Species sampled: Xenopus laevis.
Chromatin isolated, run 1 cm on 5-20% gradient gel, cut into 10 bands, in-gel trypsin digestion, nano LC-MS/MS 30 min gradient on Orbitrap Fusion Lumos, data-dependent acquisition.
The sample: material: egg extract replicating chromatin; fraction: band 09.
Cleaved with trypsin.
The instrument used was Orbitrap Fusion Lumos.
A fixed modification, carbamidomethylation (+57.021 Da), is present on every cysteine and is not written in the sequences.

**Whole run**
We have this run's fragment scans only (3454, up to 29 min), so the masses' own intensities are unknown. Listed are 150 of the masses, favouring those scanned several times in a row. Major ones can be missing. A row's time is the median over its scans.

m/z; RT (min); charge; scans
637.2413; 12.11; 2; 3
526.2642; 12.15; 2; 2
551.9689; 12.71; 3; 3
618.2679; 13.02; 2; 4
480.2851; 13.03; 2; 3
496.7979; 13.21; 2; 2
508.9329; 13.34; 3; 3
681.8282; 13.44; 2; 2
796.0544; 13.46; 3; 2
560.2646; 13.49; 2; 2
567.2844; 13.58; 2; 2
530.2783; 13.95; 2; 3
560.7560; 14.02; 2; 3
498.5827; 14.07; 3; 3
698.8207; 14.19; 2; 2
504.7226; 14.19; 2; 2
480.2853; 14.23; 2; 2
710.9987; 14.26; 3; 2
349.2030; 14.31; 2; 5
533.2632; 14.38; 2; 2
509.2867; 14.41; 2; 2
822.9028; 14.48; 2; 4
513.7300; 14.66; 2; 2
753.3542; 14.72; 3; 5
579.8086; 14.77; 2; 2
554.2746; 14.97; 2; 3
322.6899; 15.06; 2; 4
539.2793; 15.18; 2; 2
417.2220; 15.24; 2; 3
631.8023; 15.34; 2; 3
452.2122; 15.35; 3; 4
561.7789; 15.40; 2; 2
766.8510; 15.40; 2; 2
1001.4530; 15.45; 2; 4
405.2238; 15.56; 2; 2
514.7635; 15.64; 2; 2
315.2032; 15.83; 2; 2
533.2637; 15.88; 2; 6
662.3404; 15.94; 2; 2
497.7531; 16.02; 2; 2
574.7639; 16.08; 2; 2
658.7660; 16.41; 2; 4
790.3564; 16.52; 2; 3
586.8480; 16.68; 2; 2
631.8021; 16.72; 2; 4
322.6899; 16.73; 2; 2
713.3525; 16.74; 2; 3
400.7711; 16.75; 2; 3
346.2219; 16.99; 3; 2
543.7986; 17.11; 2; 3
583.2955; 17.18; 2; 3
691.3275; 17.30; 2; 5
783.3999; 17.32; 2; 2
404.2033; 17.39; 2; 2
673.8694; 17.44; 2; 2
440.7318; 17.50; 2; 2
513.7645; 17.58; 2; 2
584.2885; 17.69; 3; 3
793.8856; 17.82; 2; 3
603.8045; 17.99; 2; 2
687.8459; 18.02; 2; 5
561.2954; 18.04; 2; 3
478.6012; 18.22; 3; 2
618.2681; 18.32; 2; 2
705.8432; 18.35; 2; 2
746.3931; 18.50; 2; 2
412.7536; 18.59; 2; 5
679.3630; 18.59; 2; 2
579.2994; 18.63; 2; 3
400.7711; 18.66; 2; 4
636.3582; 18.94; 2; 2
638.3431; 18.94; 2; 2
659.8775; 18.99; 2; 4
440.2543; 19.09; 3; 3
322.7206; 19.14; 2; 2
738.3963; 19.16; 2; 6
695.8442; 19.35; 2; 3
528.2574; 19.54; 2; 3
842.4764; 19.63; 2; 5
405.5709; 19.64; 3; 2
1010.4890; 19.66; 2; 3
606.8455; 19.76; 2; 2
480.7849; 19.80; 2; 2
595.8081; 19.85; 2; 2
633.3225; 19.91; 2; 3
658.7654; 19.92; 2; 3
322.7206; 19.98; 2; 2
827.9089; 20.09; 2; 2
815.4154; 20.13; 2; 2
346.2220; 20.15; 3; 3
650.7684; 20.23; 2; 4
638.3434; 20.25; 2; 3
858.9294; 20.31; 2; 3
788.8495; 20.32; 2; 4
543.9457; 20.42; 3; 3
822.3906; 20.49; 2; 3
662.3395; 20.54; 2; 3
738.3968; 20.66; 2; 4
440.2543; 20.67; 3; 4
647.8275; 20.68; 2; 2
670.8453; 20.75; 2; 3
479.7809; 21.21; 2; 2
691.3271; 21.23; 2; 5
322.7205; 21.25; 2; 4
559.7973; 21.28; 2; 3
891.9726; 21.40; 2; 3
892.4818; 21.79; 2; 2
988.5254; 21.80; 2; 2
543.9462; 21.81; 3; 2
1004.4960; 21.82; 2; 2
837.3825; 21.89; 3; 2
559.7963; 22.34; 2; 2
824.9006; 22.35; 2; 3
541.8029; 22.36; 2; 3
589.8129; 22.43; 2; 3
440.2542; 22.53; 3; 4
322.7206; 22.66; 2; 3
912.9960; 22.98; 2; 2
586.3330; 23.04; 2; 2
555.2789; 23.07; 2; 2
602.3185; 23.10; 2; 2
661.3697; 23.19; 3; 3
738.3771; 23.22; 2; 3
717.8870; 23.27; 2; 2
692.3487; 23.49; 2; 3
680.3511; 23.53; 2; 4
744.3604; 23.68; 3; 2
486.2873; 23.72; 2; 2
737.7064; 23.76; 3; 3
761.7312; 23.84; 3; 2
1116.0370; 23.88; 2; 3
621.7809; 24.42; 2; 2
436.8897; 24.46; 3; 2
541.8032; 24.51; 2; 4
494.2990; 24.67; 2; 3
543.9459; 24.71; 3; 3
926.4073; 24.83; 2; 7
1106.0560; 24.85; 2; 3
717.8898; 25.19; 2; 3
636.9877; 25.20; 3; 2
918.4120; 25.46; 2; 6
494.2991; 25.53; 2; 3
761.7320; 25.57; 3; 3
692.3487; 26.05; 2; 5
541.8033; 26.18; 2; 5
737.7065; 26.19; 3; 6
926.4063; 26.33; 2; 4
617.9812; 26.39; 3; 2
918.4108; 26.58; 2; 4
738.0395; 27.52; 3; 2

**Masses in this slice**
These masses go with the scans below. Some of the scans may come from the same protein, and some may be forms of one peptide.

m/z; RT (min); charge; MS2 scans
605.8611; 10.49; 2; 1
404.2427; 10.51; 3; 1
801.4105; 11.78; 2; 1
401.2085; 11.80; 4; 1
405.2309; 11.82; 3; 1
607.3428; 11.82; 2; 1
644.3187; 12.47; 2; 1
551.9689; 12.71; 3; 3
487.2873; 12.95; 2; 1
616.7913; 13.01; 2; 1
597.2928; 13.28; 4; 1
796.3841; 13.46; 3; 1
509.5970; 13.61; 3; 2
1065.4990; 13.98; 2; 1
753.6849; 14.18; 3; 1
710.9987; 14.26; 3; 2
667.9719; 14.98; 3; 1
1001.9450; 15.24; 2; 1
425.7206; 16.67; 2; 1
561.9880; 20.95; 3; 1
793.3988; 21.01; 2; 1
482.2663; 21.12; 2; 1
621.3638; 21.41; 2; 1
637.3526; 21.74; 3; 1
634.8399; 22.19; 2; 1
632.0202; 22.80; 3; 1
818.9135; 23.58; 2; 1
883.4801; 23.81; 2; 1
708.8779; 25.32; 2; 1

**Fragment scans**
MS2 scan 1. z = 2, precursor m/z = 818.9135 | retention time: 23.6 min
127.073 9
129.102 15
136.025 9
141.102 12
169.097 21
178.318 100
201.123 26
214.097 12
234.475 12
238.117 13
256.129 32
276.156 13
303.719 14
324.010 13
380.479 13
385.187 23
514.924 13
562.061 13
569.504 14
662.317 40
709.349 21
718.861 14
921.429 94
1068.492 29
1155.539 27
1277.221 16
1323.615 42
Identified fragments: 276.156: y2, 709.349: y6, 921.429: y8, 1068.492: y9, 1155.539: y10, 1323.615: y12, 662.317: y12^2, 718.861: y13^2, 201.123: b2, 129.102: y1-H2O, 141.102: int PA-CO, 169.097: int PA, 238.117: int PAS-H2O, 256.129: int PAS
Sequence: LSLPASFPDSQFAEK (confidence 0.99)

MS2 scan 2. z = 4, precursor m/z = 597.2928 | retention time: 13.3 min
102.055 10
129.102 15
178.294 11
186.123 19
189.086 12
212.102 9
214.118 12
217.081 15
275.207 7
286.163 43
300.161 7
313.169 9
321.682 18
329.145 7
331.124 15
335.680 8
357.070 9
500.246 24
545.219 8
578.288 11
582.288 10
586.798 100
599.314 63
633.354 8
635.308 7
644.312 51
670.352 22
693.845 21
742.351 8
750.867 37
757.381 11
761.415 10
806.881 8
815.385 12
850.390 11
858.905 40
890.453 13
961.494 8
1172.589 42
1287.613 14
Identified fragments: 275.207: y2, 633.354: y5, 761.415: y6, 890.453: y7, 961.494: y8, 1172.589: y10, 586.798: y10^2, 1287.613: y11, 644.312: y11^2, 693.845: y12^2, 750.867: y13^2, 815.385: y14^2, 858.905: y15^2, 500.246: b5, 599.314: b6, 300.161: b6^2, 670.352: b7, 335.680: b7^2, 757.381: b8, 129.102: y1-H2O, 578.288: y10-NH3^2, 635.308: y11-H2O^2, 742.351: y13-NH3^2, 806.881: y14-NH3^2, 850.390: y15-NH3^2, 582.288: b6-NH3, 186.123: int GK, 189.086: int SE-CO, 212.102: int PN, 214.118: int NV, 217.081: int SE, 329.145: int NVD, 331.124: int SEN, 102.055: imm(E)
Sequence: AGKENVASENVDPNAEQETQKK (confidence 0.99)

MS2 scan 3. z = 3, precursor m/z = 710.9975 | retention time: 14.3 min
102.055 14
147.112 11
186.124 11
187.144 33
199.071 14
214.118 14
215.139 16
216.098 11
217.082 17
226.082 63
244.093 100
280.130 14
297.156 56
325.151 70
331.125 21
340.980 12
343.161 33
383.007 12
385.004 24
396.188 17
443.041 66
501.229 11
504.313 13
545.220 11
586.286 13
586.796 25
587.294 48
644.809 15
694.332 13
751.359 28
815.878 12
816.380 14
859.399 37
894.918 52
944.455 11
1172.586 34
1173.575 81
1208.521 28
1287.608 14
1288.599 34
Identified fragments: 147.112: y1, 504.313: y4, 1173.575: y10, 587.294: y10^2, 1288.599: y11, 644.809: y11^2, 694.332: y12^2, 751.359: y13^2, 815.878: y14^2, 859.399: y15^2, 894.918: y16^2, 944.455: y17^2, 244.093: b2, 343.161: b3, 501.229: b5, 226.082: b2-H2O, 325.151: b3-H2O, 396.188: b4-H2O, 102.055: a1, 216.098: a2, 186.124: int NV-CO, 199.071: int SE-H2O, 214.118: int NV, 217.082: int SE, 331.125: int SEN, 816.380: y14^2 13C
Sequence: ENVASENVDPN(+0.98)AEQETQKK (confidence 0.50) or ENVASENVDPNAEQ(+0.98)ETQKK (confidence 0.40)

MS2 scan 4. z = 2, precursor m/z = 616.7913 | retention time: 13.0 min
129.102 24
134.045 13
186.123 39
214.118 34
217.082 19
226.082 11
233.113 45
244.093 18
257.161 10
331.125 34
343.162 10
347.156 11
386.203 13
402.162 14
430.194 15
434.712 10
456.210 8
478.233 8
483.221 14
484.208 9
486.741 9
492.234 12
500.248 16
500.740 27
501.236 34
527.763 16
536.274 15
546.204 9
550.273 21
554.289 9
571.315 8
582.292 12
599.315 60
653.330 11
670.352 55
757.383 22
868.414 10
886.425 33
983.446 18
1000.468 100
Relative to scan 2, the neutral mass is about 1153.57 Da lighter. Recurring here: scan 2's b5, b6, b7 and b8. Shifted by that mass: that scan's y11 to 134.045 (y1 here).
Identified fragments: 134.045: y1, 233.113: y2, 347.156: y3, 257.161: b3, 386.203: b4, 500.248: b5, 599.315: b6, 670.352: b7, 757.383: b8, 886.425: b9, 1000.468: b10, 500.740: b10^2, 550.273: b11^2, 546.204: y5-NH3, 483.221: b5-NH3, 582.292: b6-NH3, 653.330: b7-NH3, 868.414: b9-H2O, 434.712: b9-H2O^2, 983.446: b10-NH3, 186.123: int GK, 214.118: int NV, 217.082: int SE, 226.082: int EN-H2O, 244.093: int EN, 331.125: int SEN, 343.162: int ENV, 402.162: int ASEN, 430.194: int SENV
Sequence: AGKENVASENVD (confidence 0.99)

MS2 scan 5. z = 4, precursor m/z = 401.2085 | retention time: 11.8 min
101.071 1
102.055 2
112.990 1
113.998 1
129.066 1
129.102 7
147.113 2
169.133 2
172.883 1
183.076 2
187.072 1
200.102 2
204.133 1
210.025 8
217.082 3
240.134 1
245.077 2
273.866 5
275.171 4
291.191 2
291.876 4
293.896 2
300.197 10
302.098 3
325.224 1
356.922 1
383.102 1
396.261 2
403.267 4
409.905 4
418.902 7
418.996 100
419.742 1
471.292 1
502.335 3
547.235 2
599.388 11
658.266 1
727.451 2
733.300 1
Identified fragments: 147.113: y1, 204.133: y2, 275.171: y3, 403.267: y4, 502.335: y5, 599.388: y6, 300.197: y6^2, 727.451: y8, 200.102: b2, 129.102: y1-H2O, 419.742: y9-H2O^2, 183.076: b2-NH3, 101.071: imm(Q), 102.055: imm(E)
Sequence: AQKDSTDEGAPVKAGK (confidence 0.99)

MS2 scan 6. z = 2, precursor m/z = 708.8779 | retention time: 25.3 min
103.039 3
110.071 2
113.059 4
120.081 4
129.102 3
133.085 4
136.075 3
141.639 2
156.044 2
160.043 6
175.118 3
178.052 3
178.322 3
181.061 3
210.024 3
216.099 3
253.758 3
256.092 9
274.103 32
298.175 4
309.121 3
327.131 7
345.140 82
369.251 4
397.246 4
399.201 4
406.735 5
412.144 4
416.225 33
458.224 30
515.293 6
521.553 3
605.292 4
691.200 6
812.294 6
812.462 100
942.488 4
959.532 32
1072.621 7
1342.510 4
Identified fragments: 175.118: y1, 416.225: y4, 515.293: y5, 812.462: y8, 406.735: y8^2, 959.532: y9, 1072.621: y10, 274.103: b3, 345.140: b4, 458.224: b5, 605.292: b6, 399.201: y4-NH3, 256.092: b3-H2O, 327.131: b4-H2O, 216.099: int SGA, 298.175: int PSL, 397.246: int PSLV, 120.081: imm(F)
Sequence: (+42.01)-SSGALFPSLVPGSR (confidence 0.99)

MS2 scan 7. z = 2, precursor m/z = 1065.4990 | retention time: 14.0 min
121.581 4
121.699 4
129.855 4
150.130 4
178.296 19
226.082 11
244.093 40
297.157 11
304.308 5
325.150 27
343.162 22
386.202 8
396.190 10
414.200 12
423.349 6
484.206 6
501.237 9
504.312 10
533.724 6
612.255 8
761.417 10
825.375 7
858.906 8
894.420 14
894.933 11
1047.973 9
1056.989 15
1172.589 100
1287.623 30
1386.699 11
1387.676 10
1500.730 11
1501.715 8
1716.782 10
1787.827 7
Against scan 2, the neutral mass is about 256.16 Da lighter. Recurring here: that scan's y6, y10, y11 and y15^2. Shifted by that mass: that scan's b5 to 244.093 (b2 here), b6 to 343.162 (b3 here), b7 to 414.200 (b4 here).
Identified fragments: 504.312: y4, 761.417: y6, 1172.589: y10, 1287.623: y11, 1386.699: y12, 1500.730: y13, 1716.782: y15, 858.906: y15^2, 1787.827: y16, 894.420: y16^2, 244.093: b2, 343.162: b3, 414.200: b4, 501.237: b5, 226.082: b2-H2O, 325.150: b3-H2O, 396.190: b4-H2O, 484.206: b5-NH3, 612.255: b6-H2O, 825.375: b8-H2O, 386.202: a4, 1056.989: parent-NH3^2
Sequence: ENVASENVDPNAEQETQKK (confidence 0.99)

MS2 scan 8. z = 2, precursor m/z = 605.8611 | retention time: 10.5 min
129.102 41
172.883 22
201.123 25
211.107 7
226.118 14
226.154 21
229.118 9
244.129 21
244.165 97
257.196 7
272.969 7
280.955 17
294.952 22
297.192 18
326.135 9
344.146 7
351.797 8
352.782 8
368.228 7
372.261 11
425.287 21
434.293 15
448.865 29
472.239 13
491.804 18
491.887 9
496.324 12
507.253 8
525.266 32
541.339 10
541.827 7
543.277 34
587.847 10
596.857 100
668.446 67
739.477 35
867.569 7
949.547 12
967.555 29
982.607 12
Identified fragments: 244.165: y2, 372.261: y3, 668.446: y6, 739.477: y7, 867.569: y8, 434.293: y8^2, 982.607: y9, 491.804: y9^2, 541.339: y10^2, 229.118: b2, 344.146: b3, 472.239: b4, 543.277: b5, 967.555: b9, 129.102: y1-H2O, 226.154: y2-H2O, 211.107: b2-H2O, 326.135: b3-H2O, 525.266: b5-H2O, 949.547: b9-H2O, 201.123: a2, 596.857: parent-H2O^2, 244.129: int DK, 257.196: int KK, 297.192: int KAP, 368.228: int KAPA, 425.287: int PAKK
Sequence: EVDKAPAKKPK (confidence 0.99)

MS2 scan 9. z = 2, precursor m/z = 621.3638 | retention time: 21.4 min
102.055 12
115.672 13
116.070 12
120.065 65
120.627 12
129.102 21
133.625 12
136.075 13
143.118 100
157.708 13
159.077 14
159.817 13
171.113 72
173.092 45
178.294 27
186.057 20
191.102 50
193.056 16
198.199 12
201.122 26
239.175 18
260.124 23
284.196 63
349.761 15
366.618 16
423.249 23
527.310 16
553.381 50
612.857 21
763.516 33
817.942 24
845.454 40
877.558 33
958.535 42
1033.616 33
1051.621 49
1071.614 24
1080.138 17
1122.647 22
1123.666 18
Identified fragments: 120.065: y1, 191.102: y2, 845.454: y8, 958.535: y9, 1071.614: y10, 171.113: b2, 284.196: b3, 553.381: b5, 763.516: b7, 877.558: b8, 1051.621: b10, 102.055: y1-H2O, 173.092: y2-H2O, 260.124: y3-H2O, 527.310: y10-H2O^2, 1033.616: b10-H2O, 143.118: a2, 159.077: int SA
Sequence: GILIRPLNSSAT (confidence 0.99)

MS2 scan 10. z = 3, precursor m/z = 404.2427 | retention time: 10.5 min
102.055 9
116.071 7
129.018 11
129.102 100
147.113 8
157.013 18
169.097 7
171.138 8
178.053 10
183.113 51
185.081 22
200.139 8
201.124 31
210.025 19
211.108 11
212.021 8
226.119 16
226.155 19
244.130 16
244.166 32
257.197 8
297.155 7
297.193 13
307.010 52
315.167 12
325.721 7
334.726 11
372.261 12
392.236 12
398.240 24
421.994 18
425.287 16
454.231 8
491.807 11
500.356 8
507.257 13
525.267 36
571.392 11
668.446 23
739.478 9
Same neutral mass as scan 8, in a different charge state and at about the same time. Recurring here: that scan's y2, y3, y6, y7 and y9^2.
Identified fragments: 147.113: y1, 244.166: y2, 372.261: y3, 500.356: y4, 571.392: y5, 668.446: y6, 334.726: y6^2, 739.478: y7, 491.807: y9^2, 129.102: y1-H2O, 226.155: y2-H2O, 211.108: b2-H2O, 454.231: b4-H2O, 525.267: b5-H2O, 102.055: a1, 201.124: a2, 398.240: parent-H2O^3, 297.193: int KAP, 315.167: int DKA, 425.287: int PAKK
Sequence: EVDKAPAKKPK (confidence 0.99)

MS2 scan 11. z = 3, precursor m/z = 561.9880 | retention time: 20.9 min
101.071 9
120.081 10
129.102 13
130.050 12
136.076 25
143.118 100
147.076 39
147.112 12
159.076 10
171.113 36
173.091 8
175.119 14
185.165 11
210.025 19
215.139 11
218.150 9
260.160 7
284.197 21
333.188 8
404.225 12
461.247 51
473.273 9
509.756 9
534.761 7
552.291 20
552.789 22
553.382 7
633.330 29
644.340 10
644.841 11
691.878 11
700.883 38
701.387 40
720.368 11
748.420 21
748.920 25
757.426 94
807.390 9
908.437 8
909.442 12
Against scan 9, the neutral mass is about 442.23 Da heavier. Recurring here: scan 9's b2, b3 and b5. Shifted by that mass: that scan's y2 to 633.330 (y7 here).
Identified fragments: 175.119: y1, 333.188: y3, 404.225: y4, 461.247: y5, 633.330: y7, 720.368: y8, 807.390: y9, 644.340: y13^2, 700.883: y14^2, 757.426: y15^2, 171.113: b2, 284.197: b3, 553.382: b5, 691.878: y14-H2O^2, 748.420: y15-H2O^2, 143.118: a2, 159.076: int SA, 173.091: int AT, 644.841: y13^2 13C, 701.387: y14^2 13C, 748.920: y15-H2O^2 13C
Sequence: GILIRPLNSSATGATGR (confidence 0.99)

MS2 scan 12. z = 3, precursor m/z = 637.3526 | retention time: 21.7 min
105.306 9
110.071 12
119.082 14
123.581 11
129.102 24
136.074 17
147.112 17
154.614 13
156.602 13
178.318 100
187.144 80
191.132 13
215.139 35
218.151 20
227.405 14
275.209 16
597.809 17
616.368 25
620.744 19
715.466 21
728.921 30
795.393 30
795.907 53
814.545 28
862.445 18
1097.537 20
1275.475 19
Identified fragments: 147.112: y1, 275.209: y2, 715.466: y6, 814.545: y7, 728.921: y13^2, 862.445: b8, 129.102: y1-H2O, 110.071: imm(H)
Sequence: TQSHPPTLSM(+15.99)VVEVLKK (confidence 0.90)

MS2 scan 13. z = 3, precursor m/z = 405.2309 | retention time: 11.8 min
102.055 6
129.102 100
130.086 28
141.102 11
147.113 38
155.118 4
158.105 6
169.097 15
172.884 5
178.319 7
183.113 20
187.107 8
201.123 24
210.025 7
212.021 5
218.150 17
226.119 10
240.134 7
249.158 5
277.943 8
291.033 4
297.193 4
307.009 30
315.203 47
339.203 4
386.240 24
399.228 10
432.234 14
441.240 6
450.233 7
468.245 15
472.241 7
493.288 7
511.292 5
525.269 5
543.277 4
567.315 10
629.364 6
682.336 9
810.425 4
Identified fragments: 147.113: y1, 218.150: y2, 315.203: y3, 158.105: y3^2, 386.240: y4, 629.364: y6, 493.288: y9^2, 129.102: y1-H2O, 130.086: y1-NH3, 297.193: y3-H2O, 249.158: y5-NH3^2, 339.203: b3-H2O, 468.245: b4-H2O, 567.315: b5-H2O, 682.336: b6-H2O, 441.240: b8-H2O^2, 102.055: a1, 201.123: a2, 399.228: parent-H2O^3, 141.102: int AP-CO, 169.097: int AP, 240.134: int APA, 472.241: int KEVD
Sequence: EVKEVDKAPAK (confidence 0.99)

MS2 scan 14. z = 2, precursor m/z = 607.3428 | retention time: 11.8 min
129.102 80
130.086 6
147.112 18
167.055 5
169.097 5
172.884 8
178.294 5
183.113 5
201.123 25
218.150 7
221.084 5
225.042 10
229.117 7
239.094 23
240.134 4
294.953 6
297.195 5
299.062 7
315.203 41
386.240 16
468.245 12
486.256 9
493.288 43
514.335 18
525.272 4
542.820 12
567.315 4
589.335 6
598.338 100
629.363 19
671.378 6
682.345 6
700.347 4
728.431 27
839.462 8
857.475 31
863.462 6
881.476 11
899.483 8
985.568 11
The same neutral mass as scan 13, at another charge and at about the same time. Recurring here: that scan's y1, y2, y3, y4, y6 and y9^2.
Identified fragments: 147.112: y1, 218.150: y2, 315.203: y3, 386.240: y4, 514.335: y5, 629.363: y6, 728.431: y7, 857.475: y8, 985.568: y9, 493.288: y9^2, 542.820: y10^2, 229.117: b2, 486.256: b4, 700.347: b6, 899.483: b8, 129.102: y1-H2O, 130.086: y1-NH3, 839.462: y8-H2O, 468.245: b4-H2O, 567.315: b5-H2O, 682.345: b6-H2O, 881.476: b8-H2O, 201.123: a2, 598.338: parent-H2O^2, 169.097: int AP, 240.134: int APA
Sequence: EVKEVDKAPAK (confidence 0.99)

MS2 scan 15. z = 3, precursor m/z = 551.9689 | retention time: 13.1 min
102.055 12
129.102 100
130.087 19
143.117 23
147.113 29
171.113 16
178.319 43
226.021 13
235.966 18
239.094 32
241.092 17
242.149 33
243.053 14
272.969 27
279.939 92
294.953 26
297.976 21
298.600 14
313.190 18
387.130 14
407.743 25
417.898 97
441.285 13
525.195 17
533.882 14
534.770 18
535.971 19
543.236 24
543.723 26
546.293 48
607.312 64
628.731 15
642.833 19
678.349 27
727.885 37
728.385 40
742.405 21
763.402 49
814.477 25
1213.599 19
Identified fragments: 147.113: y1, 607.312: y12^2, 642.833: y13^2, 678.349: y14^2, 727.885: y15^2, 763.402: y16^2, 441.285: b5, 129.102: y1-H2O, 130.087: y1-NH3, 742.405: y7-NH3, 546.293: parent-NH3^3, 242.149: int AVA, 313.190: int AVAA, 102.055: imm(E), 728.385: y15^2 13C
Sequence: KAVAAPEGGNKENAAVK (confidence 0.90)

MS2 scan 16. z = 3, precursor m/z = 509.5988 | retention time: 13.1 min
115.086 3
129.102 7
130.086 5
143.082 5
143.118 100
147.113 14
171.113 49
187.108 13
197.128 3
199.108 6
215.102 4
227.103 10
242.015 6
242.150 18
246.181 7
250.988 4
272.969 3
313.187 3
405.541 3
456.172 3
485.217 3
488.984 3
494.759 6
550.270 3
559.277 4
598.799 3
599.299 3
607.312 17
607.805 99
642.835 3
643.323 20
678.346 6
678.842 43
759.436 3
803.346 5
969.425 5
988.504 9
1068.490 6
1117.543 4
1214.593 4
Identified fragments: 147.113: y1, 246.181: y2, 759.436: y7, 988.504: y10, 494.759: y10^2, 1117.543: y11, 559.277: y11^2, 1214.593: y12, 607.805: y12^2, 643.323: y13^2, 678.842: y14^2, 171.113: b2, 242.150: b3, 313.187: b4, 129.102: y1-H2O, 130.086: y1-NH3, 550.270: y11-H2O^2, 598.799: y12-H2O^2, 143.118: a2, 115.086: int AA-CO, 143.082: int AA, 199.108: int PE-CO, 227.103: int PE, 456.172: int PEGGN(+0.98), 599.299: y12-H2O^2 13C
Sequence: AVAAPEGGN(+0.98)KENAAVK (confidence 0.90)

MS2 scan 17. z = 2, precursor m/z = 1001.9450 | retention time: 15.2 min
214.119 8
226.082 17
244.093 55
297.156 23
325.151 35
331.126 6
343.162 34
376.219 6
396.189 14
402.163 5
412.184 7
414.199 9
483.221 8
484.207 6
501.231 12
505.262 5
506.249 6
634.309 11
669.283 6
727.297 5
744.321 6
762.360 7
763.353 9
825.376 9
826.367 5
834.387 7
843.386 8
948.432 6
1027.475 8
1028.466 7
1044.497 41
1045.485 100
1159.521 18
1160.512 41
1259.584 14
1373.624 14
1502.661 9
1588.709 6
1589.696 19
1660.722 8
Relative to scan 7, this peptide measures about 127.11 Da lighter. Recurring here: scan 7's b2, b3, b4 and b5. Moved by the same mass: that scan's y6 to 634.309 (y5 here), y10 to 1045.485 (y9 here), y11 to 1160.512 (y10 here), y12 to 1259.584 (y11 here), y13 to 1373.624 (y12 here).
Identified fragments: 376.219: y3, 505.262: y4, 634.309: y5, 763.353: y6, 834.387: y7, 948.432: y8, 1045.485: y9, 1160.512: y10, 1259.584: y11, 1373.624: y12, 1502.661: y13, 1589.696: y14, 1660.722: y15, 244.093: b2, 343.162: b3, 414.199: b4, 501.231: b5, 744.321: b7, 843.386: b8, 1027.475: y9-H2O, 1028.466: y9-NH3, 226.082: b2-H2O, 325.151: b3-H2O, 396.189: b4-H2O, 483.221: b5-H2O, 484.207: b5-NH3, 727.297: b7-NH3, 825.376: b8-H2O, 826.367: b8-NH3, 214.119: int NV, 331.126: int SEN, 402.163: int ASEN, 412.184: int PNAE
Sequence: ENVASENVDPNAEQ(+0.98)ETQK (confidence 0.90)

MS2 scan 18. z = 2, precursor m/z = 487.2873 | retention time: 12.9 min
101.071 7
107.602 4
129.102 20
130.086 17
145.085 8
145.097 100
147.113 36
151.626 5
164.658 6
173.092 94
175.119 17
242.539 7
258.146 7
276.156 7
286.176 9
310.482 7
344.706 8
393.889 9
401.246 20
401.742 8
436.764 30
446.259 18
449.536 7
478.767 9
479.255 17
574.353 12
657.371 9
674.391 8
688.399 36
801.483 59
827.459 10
Identified fragments: 147.113: y1, 276.156: y2, 446.259: y4, 574.353: y5, 688.399: y6, 344.706: y6^2, 801.483: y7, 401.246: y7^2, 436.764: y8^2, 173.092: b2, 286.176: b3, 827.459: b8, 129.102: y1-H2O, 130.086: y1-NH3, 258.146: y2-H2O, 145.097: a2, 478.767: parent-NH3^2
Sequence: TALNKGLEK (confidence 0.75) or TALNKGIEK (confidence 0.20)

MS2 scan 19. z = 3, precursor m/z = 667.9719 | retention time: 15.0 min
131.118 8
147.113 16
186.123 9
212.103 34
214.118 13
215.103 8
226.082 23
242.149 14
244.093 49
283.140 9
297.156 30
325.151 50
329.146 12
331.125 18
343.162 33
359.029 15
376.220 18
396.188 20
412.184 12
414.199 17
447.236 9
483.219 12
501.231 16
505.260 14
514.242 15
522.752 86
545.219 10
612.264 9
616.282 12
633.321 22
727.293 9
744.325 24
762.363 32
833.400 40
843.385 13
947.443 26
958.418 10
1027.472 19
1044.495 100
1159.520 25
Compared with scan 17, this peptide measures about 0.98 Da lighter. The peaks in common include scan 17's b2, b3, b4, b5, b8, y3 and y4. Moved by the same mass: scan 17's y5 to 633.321, y6 to 762.363, y7 to 833.400, y8 to 947.443, y9 to 1044.495.
Identified fragments: 147.113: y1, 376.220: y3, 505.260: y4, 633.321: y5, 762.363: y6, 833.400: y7, 947.443: y8, 1044.495: y9, 522.752: y9^2, 1159.520: y10, 244.093: b2, 343.162: b3, 414.199: b4, 501.231: b5, 843.385: b8, 958.418: b9, 1027.472: y9-NH3, 514.242: y9-NH3^2, 226.082: b2-H2O, 325.151: b3-H2O, 396.188: b4-H2O, 483.219: b5-H2O, 612.264: b6-H2O, 727.293: b7-NH3, 186.123: int NV-CO, 212.103: int PN, 214.118: int NV, 215.103: int VD, 283.140: int PNA, 329.146: int NVD, 331.125: int SEN, 412.184: int PNAE
Sequence: ENVASENVDPNAEQETQK (confidence 0.99)

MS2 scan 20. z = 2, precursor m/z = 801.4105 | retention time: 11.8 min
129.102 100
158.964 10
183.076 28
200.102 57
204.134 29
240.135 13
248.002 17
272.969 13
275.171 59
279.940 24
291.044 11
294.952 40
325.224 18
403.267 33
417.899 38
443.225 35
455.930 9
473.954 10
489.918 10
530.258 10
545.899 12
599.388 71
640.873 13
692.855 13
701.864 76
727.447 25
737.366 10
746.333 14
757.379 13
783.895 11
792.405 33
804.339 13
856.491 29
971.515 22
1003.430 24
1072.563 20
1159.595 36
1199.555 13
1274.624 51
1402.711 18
The same neutral mass as scan 5, in a different charge state and at about the same time. Recurring here: scan 5's b2, y2, y3, y4, y6 and y8.
Identified fragments: 204.134: y2, 275.171: y3, 403.267: y4, 599.388: y6, 727.447: y8, 856.491: y9, 971.515: y10, 1072.563: y11, 1159.595: y12, 1274.624: y13, 1402.711: y14, 701.864: y14^2, 200.102: b2, 443.225: b4, 530.258: b5, 746.333: b7, 1003.430: b10, 1199.555: b12, 129.102: y1-H2O, 692.855: y14-H2O^2, 757.379: y15-NH3^2, 183.076: b2-NH3, 792.405: parent-H2O^2, 325.224: int PVK
Sequence: AQKDSTDEGAPVKAGK (confidence 0.99)

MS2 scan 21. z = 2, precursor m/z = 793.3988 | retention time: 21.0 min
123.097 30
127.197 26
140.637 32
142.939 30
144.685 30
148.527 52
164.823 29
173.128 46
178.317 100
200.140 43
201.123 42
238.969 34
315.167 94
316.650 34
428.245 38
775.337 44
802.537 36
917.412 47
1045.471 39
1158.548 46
Identified fragments: 917.412: y8, 1045.471: y9, 1158.548: y10, 201.123: b2, 315.167: b3, 428.245: b4, 173.128: a2
Sequence: SLNILQSTNM(+15.99)AYSK (confidence 0.90)

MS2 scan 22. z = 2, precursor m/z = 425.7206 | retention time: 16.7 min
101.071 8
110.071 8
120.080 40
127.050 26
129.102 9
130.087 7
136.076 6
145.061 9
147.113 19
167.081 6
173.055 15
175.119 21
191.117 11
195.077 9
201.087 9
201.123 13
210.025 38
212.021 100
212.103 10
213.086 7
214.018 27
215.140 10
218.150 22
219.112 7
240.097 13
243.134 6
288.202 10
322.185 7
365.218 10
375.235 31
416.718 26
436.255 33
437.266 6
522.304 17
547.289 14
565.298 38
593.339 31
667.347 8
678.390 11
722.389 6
Identified fragments: 147.113: y1, 218.150: y2, 365.218: y3, 436.255: y4, 565.298: y5, 173.055: b2, 129.102: y1-H2O, 130.087: y1-NH3, 201.123: y2-NH3, 547.289: y5-H2O, 145.061: a2, 120.080: imm(F)
Sequence: GDIEAFAK (confidence 0.99)

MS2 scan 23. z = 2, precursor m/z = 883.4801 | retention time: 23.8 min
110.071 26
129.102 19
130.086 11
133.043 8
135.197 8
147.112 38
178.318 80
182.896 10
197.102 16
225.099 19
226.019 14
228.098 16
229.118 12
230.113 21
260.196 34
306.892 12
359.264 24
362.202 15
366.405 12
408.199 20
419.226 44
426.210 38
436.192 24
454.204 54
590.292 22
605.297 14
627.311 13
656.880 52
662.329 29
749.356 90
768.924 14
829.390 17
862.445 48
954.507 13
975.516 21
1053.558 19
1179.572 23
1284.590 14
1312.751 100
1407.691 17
Compared with scan 12, the neutral mass is about 144.09 Da lighter. Recurring here: that scan's b8 and y1. Moved by the same mass, divided by the ion's charge: scan 12's y13^2 to 656.880 (y12^2 here).
Identified fragments: 147.112: y1, 260.196: y2, 359.264: y3, 1312.751: y12, 656.880: y12^2, 768.924: y14^2, 230.113: b2, 454.204: b4, 749.356: b7, 862.445: b8, 1179.572: b11, 590.292: b11^2, 1407.691: b13, 129.102: y1-H2O, 130.086: y1-NH3, 436.192: b4-H2O, 426.210: a4, 197.102: int SH-CO, 225.099: int SH, 229.118: int VE, 627.311: int PPTLSM, 110.071: imm(H)
Sequence: TQSHPPTLSMVVEVLK (confidence 0.99)

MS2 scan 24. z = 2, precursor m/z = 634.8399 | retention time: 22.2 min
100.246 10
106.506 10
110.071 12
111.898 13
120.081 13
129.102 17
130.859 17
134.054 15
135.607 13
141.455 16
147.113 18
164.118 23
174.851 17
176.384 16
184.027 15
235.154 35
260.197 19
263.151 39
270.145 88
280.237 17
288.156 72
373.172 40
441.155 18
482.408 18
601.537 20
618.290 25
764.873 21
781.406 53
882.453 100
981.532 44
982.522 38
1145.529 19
Identified fragments: 147.113: y1, 260.197: y2, 781.406: y7, 882.453: y8, 981.532: y9, 288.156: b3, 129.102: y1-H2O, 270.145: b3-H2O, 120.081: imm(F)
Sequence: SSLVTSGFTELK (confidence 0.90)

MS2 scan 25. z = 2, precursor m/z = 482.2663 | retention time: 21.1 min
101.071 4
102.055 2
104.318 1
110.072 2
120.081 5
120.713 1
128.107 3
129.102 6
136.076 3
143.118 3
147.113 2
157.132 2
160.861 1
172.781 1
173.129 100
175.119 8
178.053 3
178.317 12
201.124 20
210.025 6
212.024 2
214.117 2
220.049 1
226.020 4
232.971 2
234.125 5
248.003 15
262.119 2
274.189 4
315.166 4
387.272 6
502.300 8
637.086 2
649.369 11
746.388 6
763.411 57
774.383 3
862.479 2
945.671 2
Identified fragments: 175.119: y1, 274.189: y2, 387.272: y3, 502.300: y4, 649.369: y5, 763.411: y6, 862.479: y7, 201.124: b2, 315.166: b3, 746.388: y6-NH3, 173.129: a2, 214.117: int VN, 234.125: int NF-CO, 262.119: int NF, 120.081: imm(F)
Sequence: TVNFDIVR (confidence 0.99)

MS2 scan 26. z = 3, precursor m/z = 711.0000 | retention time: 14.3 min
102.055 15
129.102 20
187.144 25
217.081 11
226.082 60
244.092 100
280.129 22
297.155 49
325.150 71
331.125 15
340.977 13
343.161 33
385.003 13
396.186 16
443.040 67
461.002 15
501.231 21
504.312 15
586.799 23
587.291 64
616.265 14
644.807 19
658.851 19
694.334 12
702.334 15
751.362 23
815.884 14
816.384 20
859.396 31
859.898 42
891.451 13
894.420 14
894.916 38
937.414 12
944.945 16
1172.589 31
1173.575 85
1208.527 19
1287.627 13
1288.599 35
Compared with scan 7, the neutral mass is about 0.99 Da heavier. The peaks in common include that scan's b2, b3, b5 and y4. Shifted by that mass, divided by the ion's charge: scan 7's y10 to 1173.575, y11 to 1288.599, y15^2 to 859.396, y16^2 to 894.916.
Identified fragments: 504.312: y4, 891.451: y7, 1173.575: y10, 587.291: y10^2, 1288.599: y11, 644.807: y11^2, 694.334: y12^2, 751.362: y13^2, 815.884: y14^2, 859.396: y15^2, 894.916: y16^2, 244.092: b2, 343.161: b3, 501.231: b5, 129.102: y1-H2O, 226.082: b2-H2O, 325.150: b3-H2O, 396.186: b4-H2O, 102.055: a1, 217.081: int SE, 331.125: int SEN, 816.384: y14^2 13C, 859.898: y15^2 13C
Sequence: ENVASENVDPNAEQ(+0.98)ETQKK (confidence 0.80) or ENVASENVDPN(+0.98)AEQETQKK (confidence 0.10)

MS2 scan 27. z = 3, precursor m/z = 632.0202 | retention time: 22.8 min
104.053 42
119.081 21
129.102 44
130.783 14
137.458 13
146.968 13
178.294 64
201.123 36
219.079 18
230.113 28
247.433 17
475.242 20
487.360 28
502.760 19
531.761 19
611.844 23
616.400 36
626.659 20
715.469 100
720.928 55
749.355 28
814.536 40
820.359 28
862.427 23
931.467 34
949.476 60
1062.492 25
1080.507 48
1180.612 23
Relative to scan 12, the neutral mass is about 16.00 Da lighter. Recurring here: that scan's b8, y6 and y7. Shifted by that mass, divided by the ion's charge: that scan's y13^2 to 720.928.
Identified fragments: 487.360: y4, 616.400: y5, 715.469: y6, 814.536: y7, 720.928: y13^2, 230.113: b2, 749.355: b7, 862.427: b8, 949.476: b9, 475.242: b9^2, 1080.507: b10, 129.102: y1-H2O, 931.467: b9-H2O, 1062.492: b10-H2O, 531.761: b10-H2O^2, 201.123: int LS, 219.079: int SM, 104.053: imm(M)
Sequence: TQSHPPTLSMVVEVLKK (confidence 0.99)

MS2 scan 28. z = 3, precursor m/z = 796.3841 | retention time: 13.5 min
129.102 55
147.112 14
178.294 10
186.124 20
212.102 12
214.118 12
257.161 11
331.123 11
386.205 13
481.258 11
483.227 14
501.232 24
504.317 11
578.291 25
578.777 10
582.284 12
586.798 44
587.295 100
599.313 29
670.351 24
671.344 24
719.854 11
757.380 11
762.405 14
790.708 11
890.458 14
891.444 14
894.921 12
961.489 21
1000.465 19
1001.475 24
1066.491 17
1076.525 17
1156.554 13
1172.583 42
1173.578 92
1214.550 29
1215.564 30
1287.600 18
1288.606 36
Compared with scan 2, this peptide measures about 0.99 Da heavier. Shared peaks include scan 2's b6, b7 and b8. Moved by the same mass, divided by the ion's charge: scan 2's y6 to 762.405, y7 to 891.444, y10 to 1173.578, y10^2 to 587.295, y11 to 1288.606.
Identified fragments: 147.112: y1, 504.317: y4, 762.405: y6, 891.444: y7, 1076.525: y9, 1173.578: y10, 587.295: y10^2, 1288.606: y11, 894.921: y16^2, 1001.475: y18^2, 257.161: b3, 386.205: b4, 599.313: b6, 670.351: b7, 757.380: b8, 1000.465: b10, 1214.550: b12, 129.102: y1-H2O, 1156.554: y10-NH3, 578.291: y10-H2O^2, 578.777: y10-NH3^2, 483.227: b5-NH3, 582.284: b6-NH3, 790.708: parent-NH3^3, 186.124: int GK, 212.102: int PN, 214.118: int NV, 331.123: int SEN, 1215.564: b12 13C
Sequence: AGKENVASENVDPNAEQ(+0.98)ETQKK (confidence 0.65) or AGKENVASENVDPN(+0.98)AEQETQKK (confidence 0.25)

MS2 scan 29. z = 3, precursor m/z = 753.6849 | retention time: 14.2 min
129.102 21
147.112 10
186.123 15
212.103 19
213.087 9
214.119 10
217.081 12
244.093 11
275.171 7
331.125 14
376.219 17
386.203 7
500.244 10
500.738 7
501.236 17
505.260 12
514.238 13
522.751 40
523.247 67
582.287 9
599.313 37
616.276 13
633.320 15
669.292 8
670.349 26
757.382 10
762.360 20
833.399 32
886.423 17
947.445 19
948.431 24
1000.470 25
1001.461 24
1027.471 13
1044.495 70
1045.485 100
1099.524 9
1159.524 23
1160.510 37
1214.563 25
Relative to scan 17, this peptide measures about 256.16 Da heavier. The peaks in common include scan 17's y3, y4, y8, y9 and y10. Shifted by that mass: scan 17's b2 to 500.244 (b5 here), b3 to 599.313 (b6 here), b4 to 670.349 (b7 here), b5 to 757.382 (b8 here), b7 to 1000.470 (b10 here).
Identified fragments: 147.112: y1, 275.171: y2, 376.219: y3, 505.260: y4, 633.320: y5, 762.360: y6, 833.399: y7, 948.431: y8, 1045.485: y9, 523.247: y9^2, 1160.510: y10, 386.203: b4, 500.244: b5, 599.313: b6, 670.349: b7, 757.382: b8, 886.423: b9, 1000.470: b10, 500.738: b10^2, 1099.524: b11, 1214.563: b12, 129.102: y1-H2O, 1027.471: y9-H2O, 514.238: y9-H2O^2, 582.287: b6-NH3, 186.123: int GK, 213.087: int DP, 214.119: int NV, 217.081: int SE, 244.093: int EN, 331.125: int SEN
Sequence: AGKENVASENVDPN(+0.98)AEQETQK (confidence 0.55) or AGKENVASENVDPNAEQETQK isolated at M+1 (confidence 0.40)

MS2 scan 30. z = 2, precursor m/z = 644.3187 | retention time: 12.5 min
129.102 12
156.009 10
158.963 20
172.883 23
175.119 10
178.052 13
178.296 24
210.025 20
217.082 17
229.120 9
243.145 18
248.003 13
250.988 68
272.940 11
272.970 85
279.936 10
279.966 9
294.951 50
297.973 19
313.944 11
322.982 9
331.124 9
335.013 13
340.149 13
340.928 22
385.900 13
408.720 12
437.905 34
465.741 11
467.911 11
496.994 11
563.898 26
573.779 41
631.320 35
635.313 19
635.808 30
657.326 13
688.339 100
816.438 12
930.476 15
Identified fragments: 175.119: y1, 631.320: y6, 688.339: y7, 816.438: y8, 408.720: y8^2, 930.476: y9, 465.741: y9^2, 573.779: y11^2, 229.120: b2, 657.326: b6, 340.149: b3-H2O, 635.313: parent-H2O^2, 635.808: parent-NH3^2, 331.124: int SEN
Sequence: (+42.01)-VSENKGPSGQSR (confidence 0.99)

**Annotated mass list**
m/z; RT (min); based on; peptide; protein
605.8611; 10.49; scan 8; EVDKAPAKKPK; b4
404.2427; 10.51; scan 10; EVDKAPAKKPK; b4
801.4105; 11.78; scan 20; AQKDSTDEGAPVKAGK; b4
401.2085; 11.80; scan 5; AQKDSTDEGAPVKAGK; b4
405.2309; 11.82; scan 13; EVKEVDKAPAK; a variant or close relative of b4
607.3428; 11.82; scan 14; EVKEVDKAPAK; a variant or close relative of b4
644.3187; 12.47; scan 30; (+42.01)-VSENKGPSGQSR; rfc5.S
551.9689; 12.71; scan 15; KAVAAPEGGNKENAAVK; b4
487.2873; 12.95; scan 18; TALNKGLEK (I or L uncertain); b4
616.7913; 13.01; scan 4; AGKENVASENVD; b4
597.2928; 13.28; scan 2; AGKENVASENVDPNAEQETQKK; b4
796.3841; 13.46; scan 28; AGKENVASENVDPNAEQ(+0.98)ETQKK (site uncertain); b4
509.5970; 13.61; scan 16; AVAAPEGGN(+0.98)KENAAVK; b4
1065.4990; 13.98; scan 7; ENVASENVDPNAEQETQKK; b4
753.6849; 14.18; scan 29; AGKENVASENVDPN(+0.98)AEQETQK (uncertain); b4
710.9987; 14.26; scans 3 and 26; ENVASENVDPNAEQ(+0.98)ETQKK (site uncertain); b4
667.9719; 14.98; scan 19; ENVASENVDPNAEQETQK; b4
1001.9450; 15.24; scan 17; ENVASENVDPNAEQ(+0.98)ETQK; b4
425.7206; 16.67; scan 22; GDIEAFAK; adrm1-a (or a close relative)
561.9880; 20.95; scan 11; GILIRPLNSSATGATGR; b4
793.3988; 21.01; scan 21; SLNILQSTNM(+15.99)AYSK; rfc5.S
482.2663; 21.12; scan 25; TVNFDIVR; orc5.L
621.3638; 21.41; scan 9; GILIRPLNSSAT; b4
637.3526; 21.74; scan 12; TQSHPPTLSM(+15.99)VVEVLKK; b4
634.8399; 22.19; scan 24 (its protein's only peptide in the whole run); SSLVTSGFTELK; sh3glb1.L (rests on one peptide)
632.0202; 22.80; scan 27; TQSHPPTLSMVVEVLKK; b4
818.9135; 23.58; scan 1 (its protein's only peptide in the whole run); LSLPASFPDSQFAEK; orc4 (rests on one peptide)
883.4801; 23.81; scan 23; TQSHPPTLSMVVEVLK; b4
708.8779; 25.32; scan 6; (+42.01)-SSGALFPSLVPGSR; adrm1-a (or a close relative)

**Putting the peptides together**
- Scans 2, 3, 4, 5, 7, 8, 9, 10, 11, 12, 13, 14, 15, 16, 17, 18, 19, 20, 23, 26, 27, 28 and 29: 15 peptides of Protein B4 (b4, P15308) or of its close relatives.
- Scans 6 and 22: 2 peptides of Proteasomal ubiquitin receptor ADRM1-A (adrm1-a, Q6GN67). These scans cover residues 2-15 and 371-378 of its 404 residues. Each could also come from a close relative.
- Scans 21 and 30: 2 peptides of Activator 1 subunit 5 (rfc5.S, Q6GQ59). These scans cover residues 2-13 and 211-224 of its 335 residues.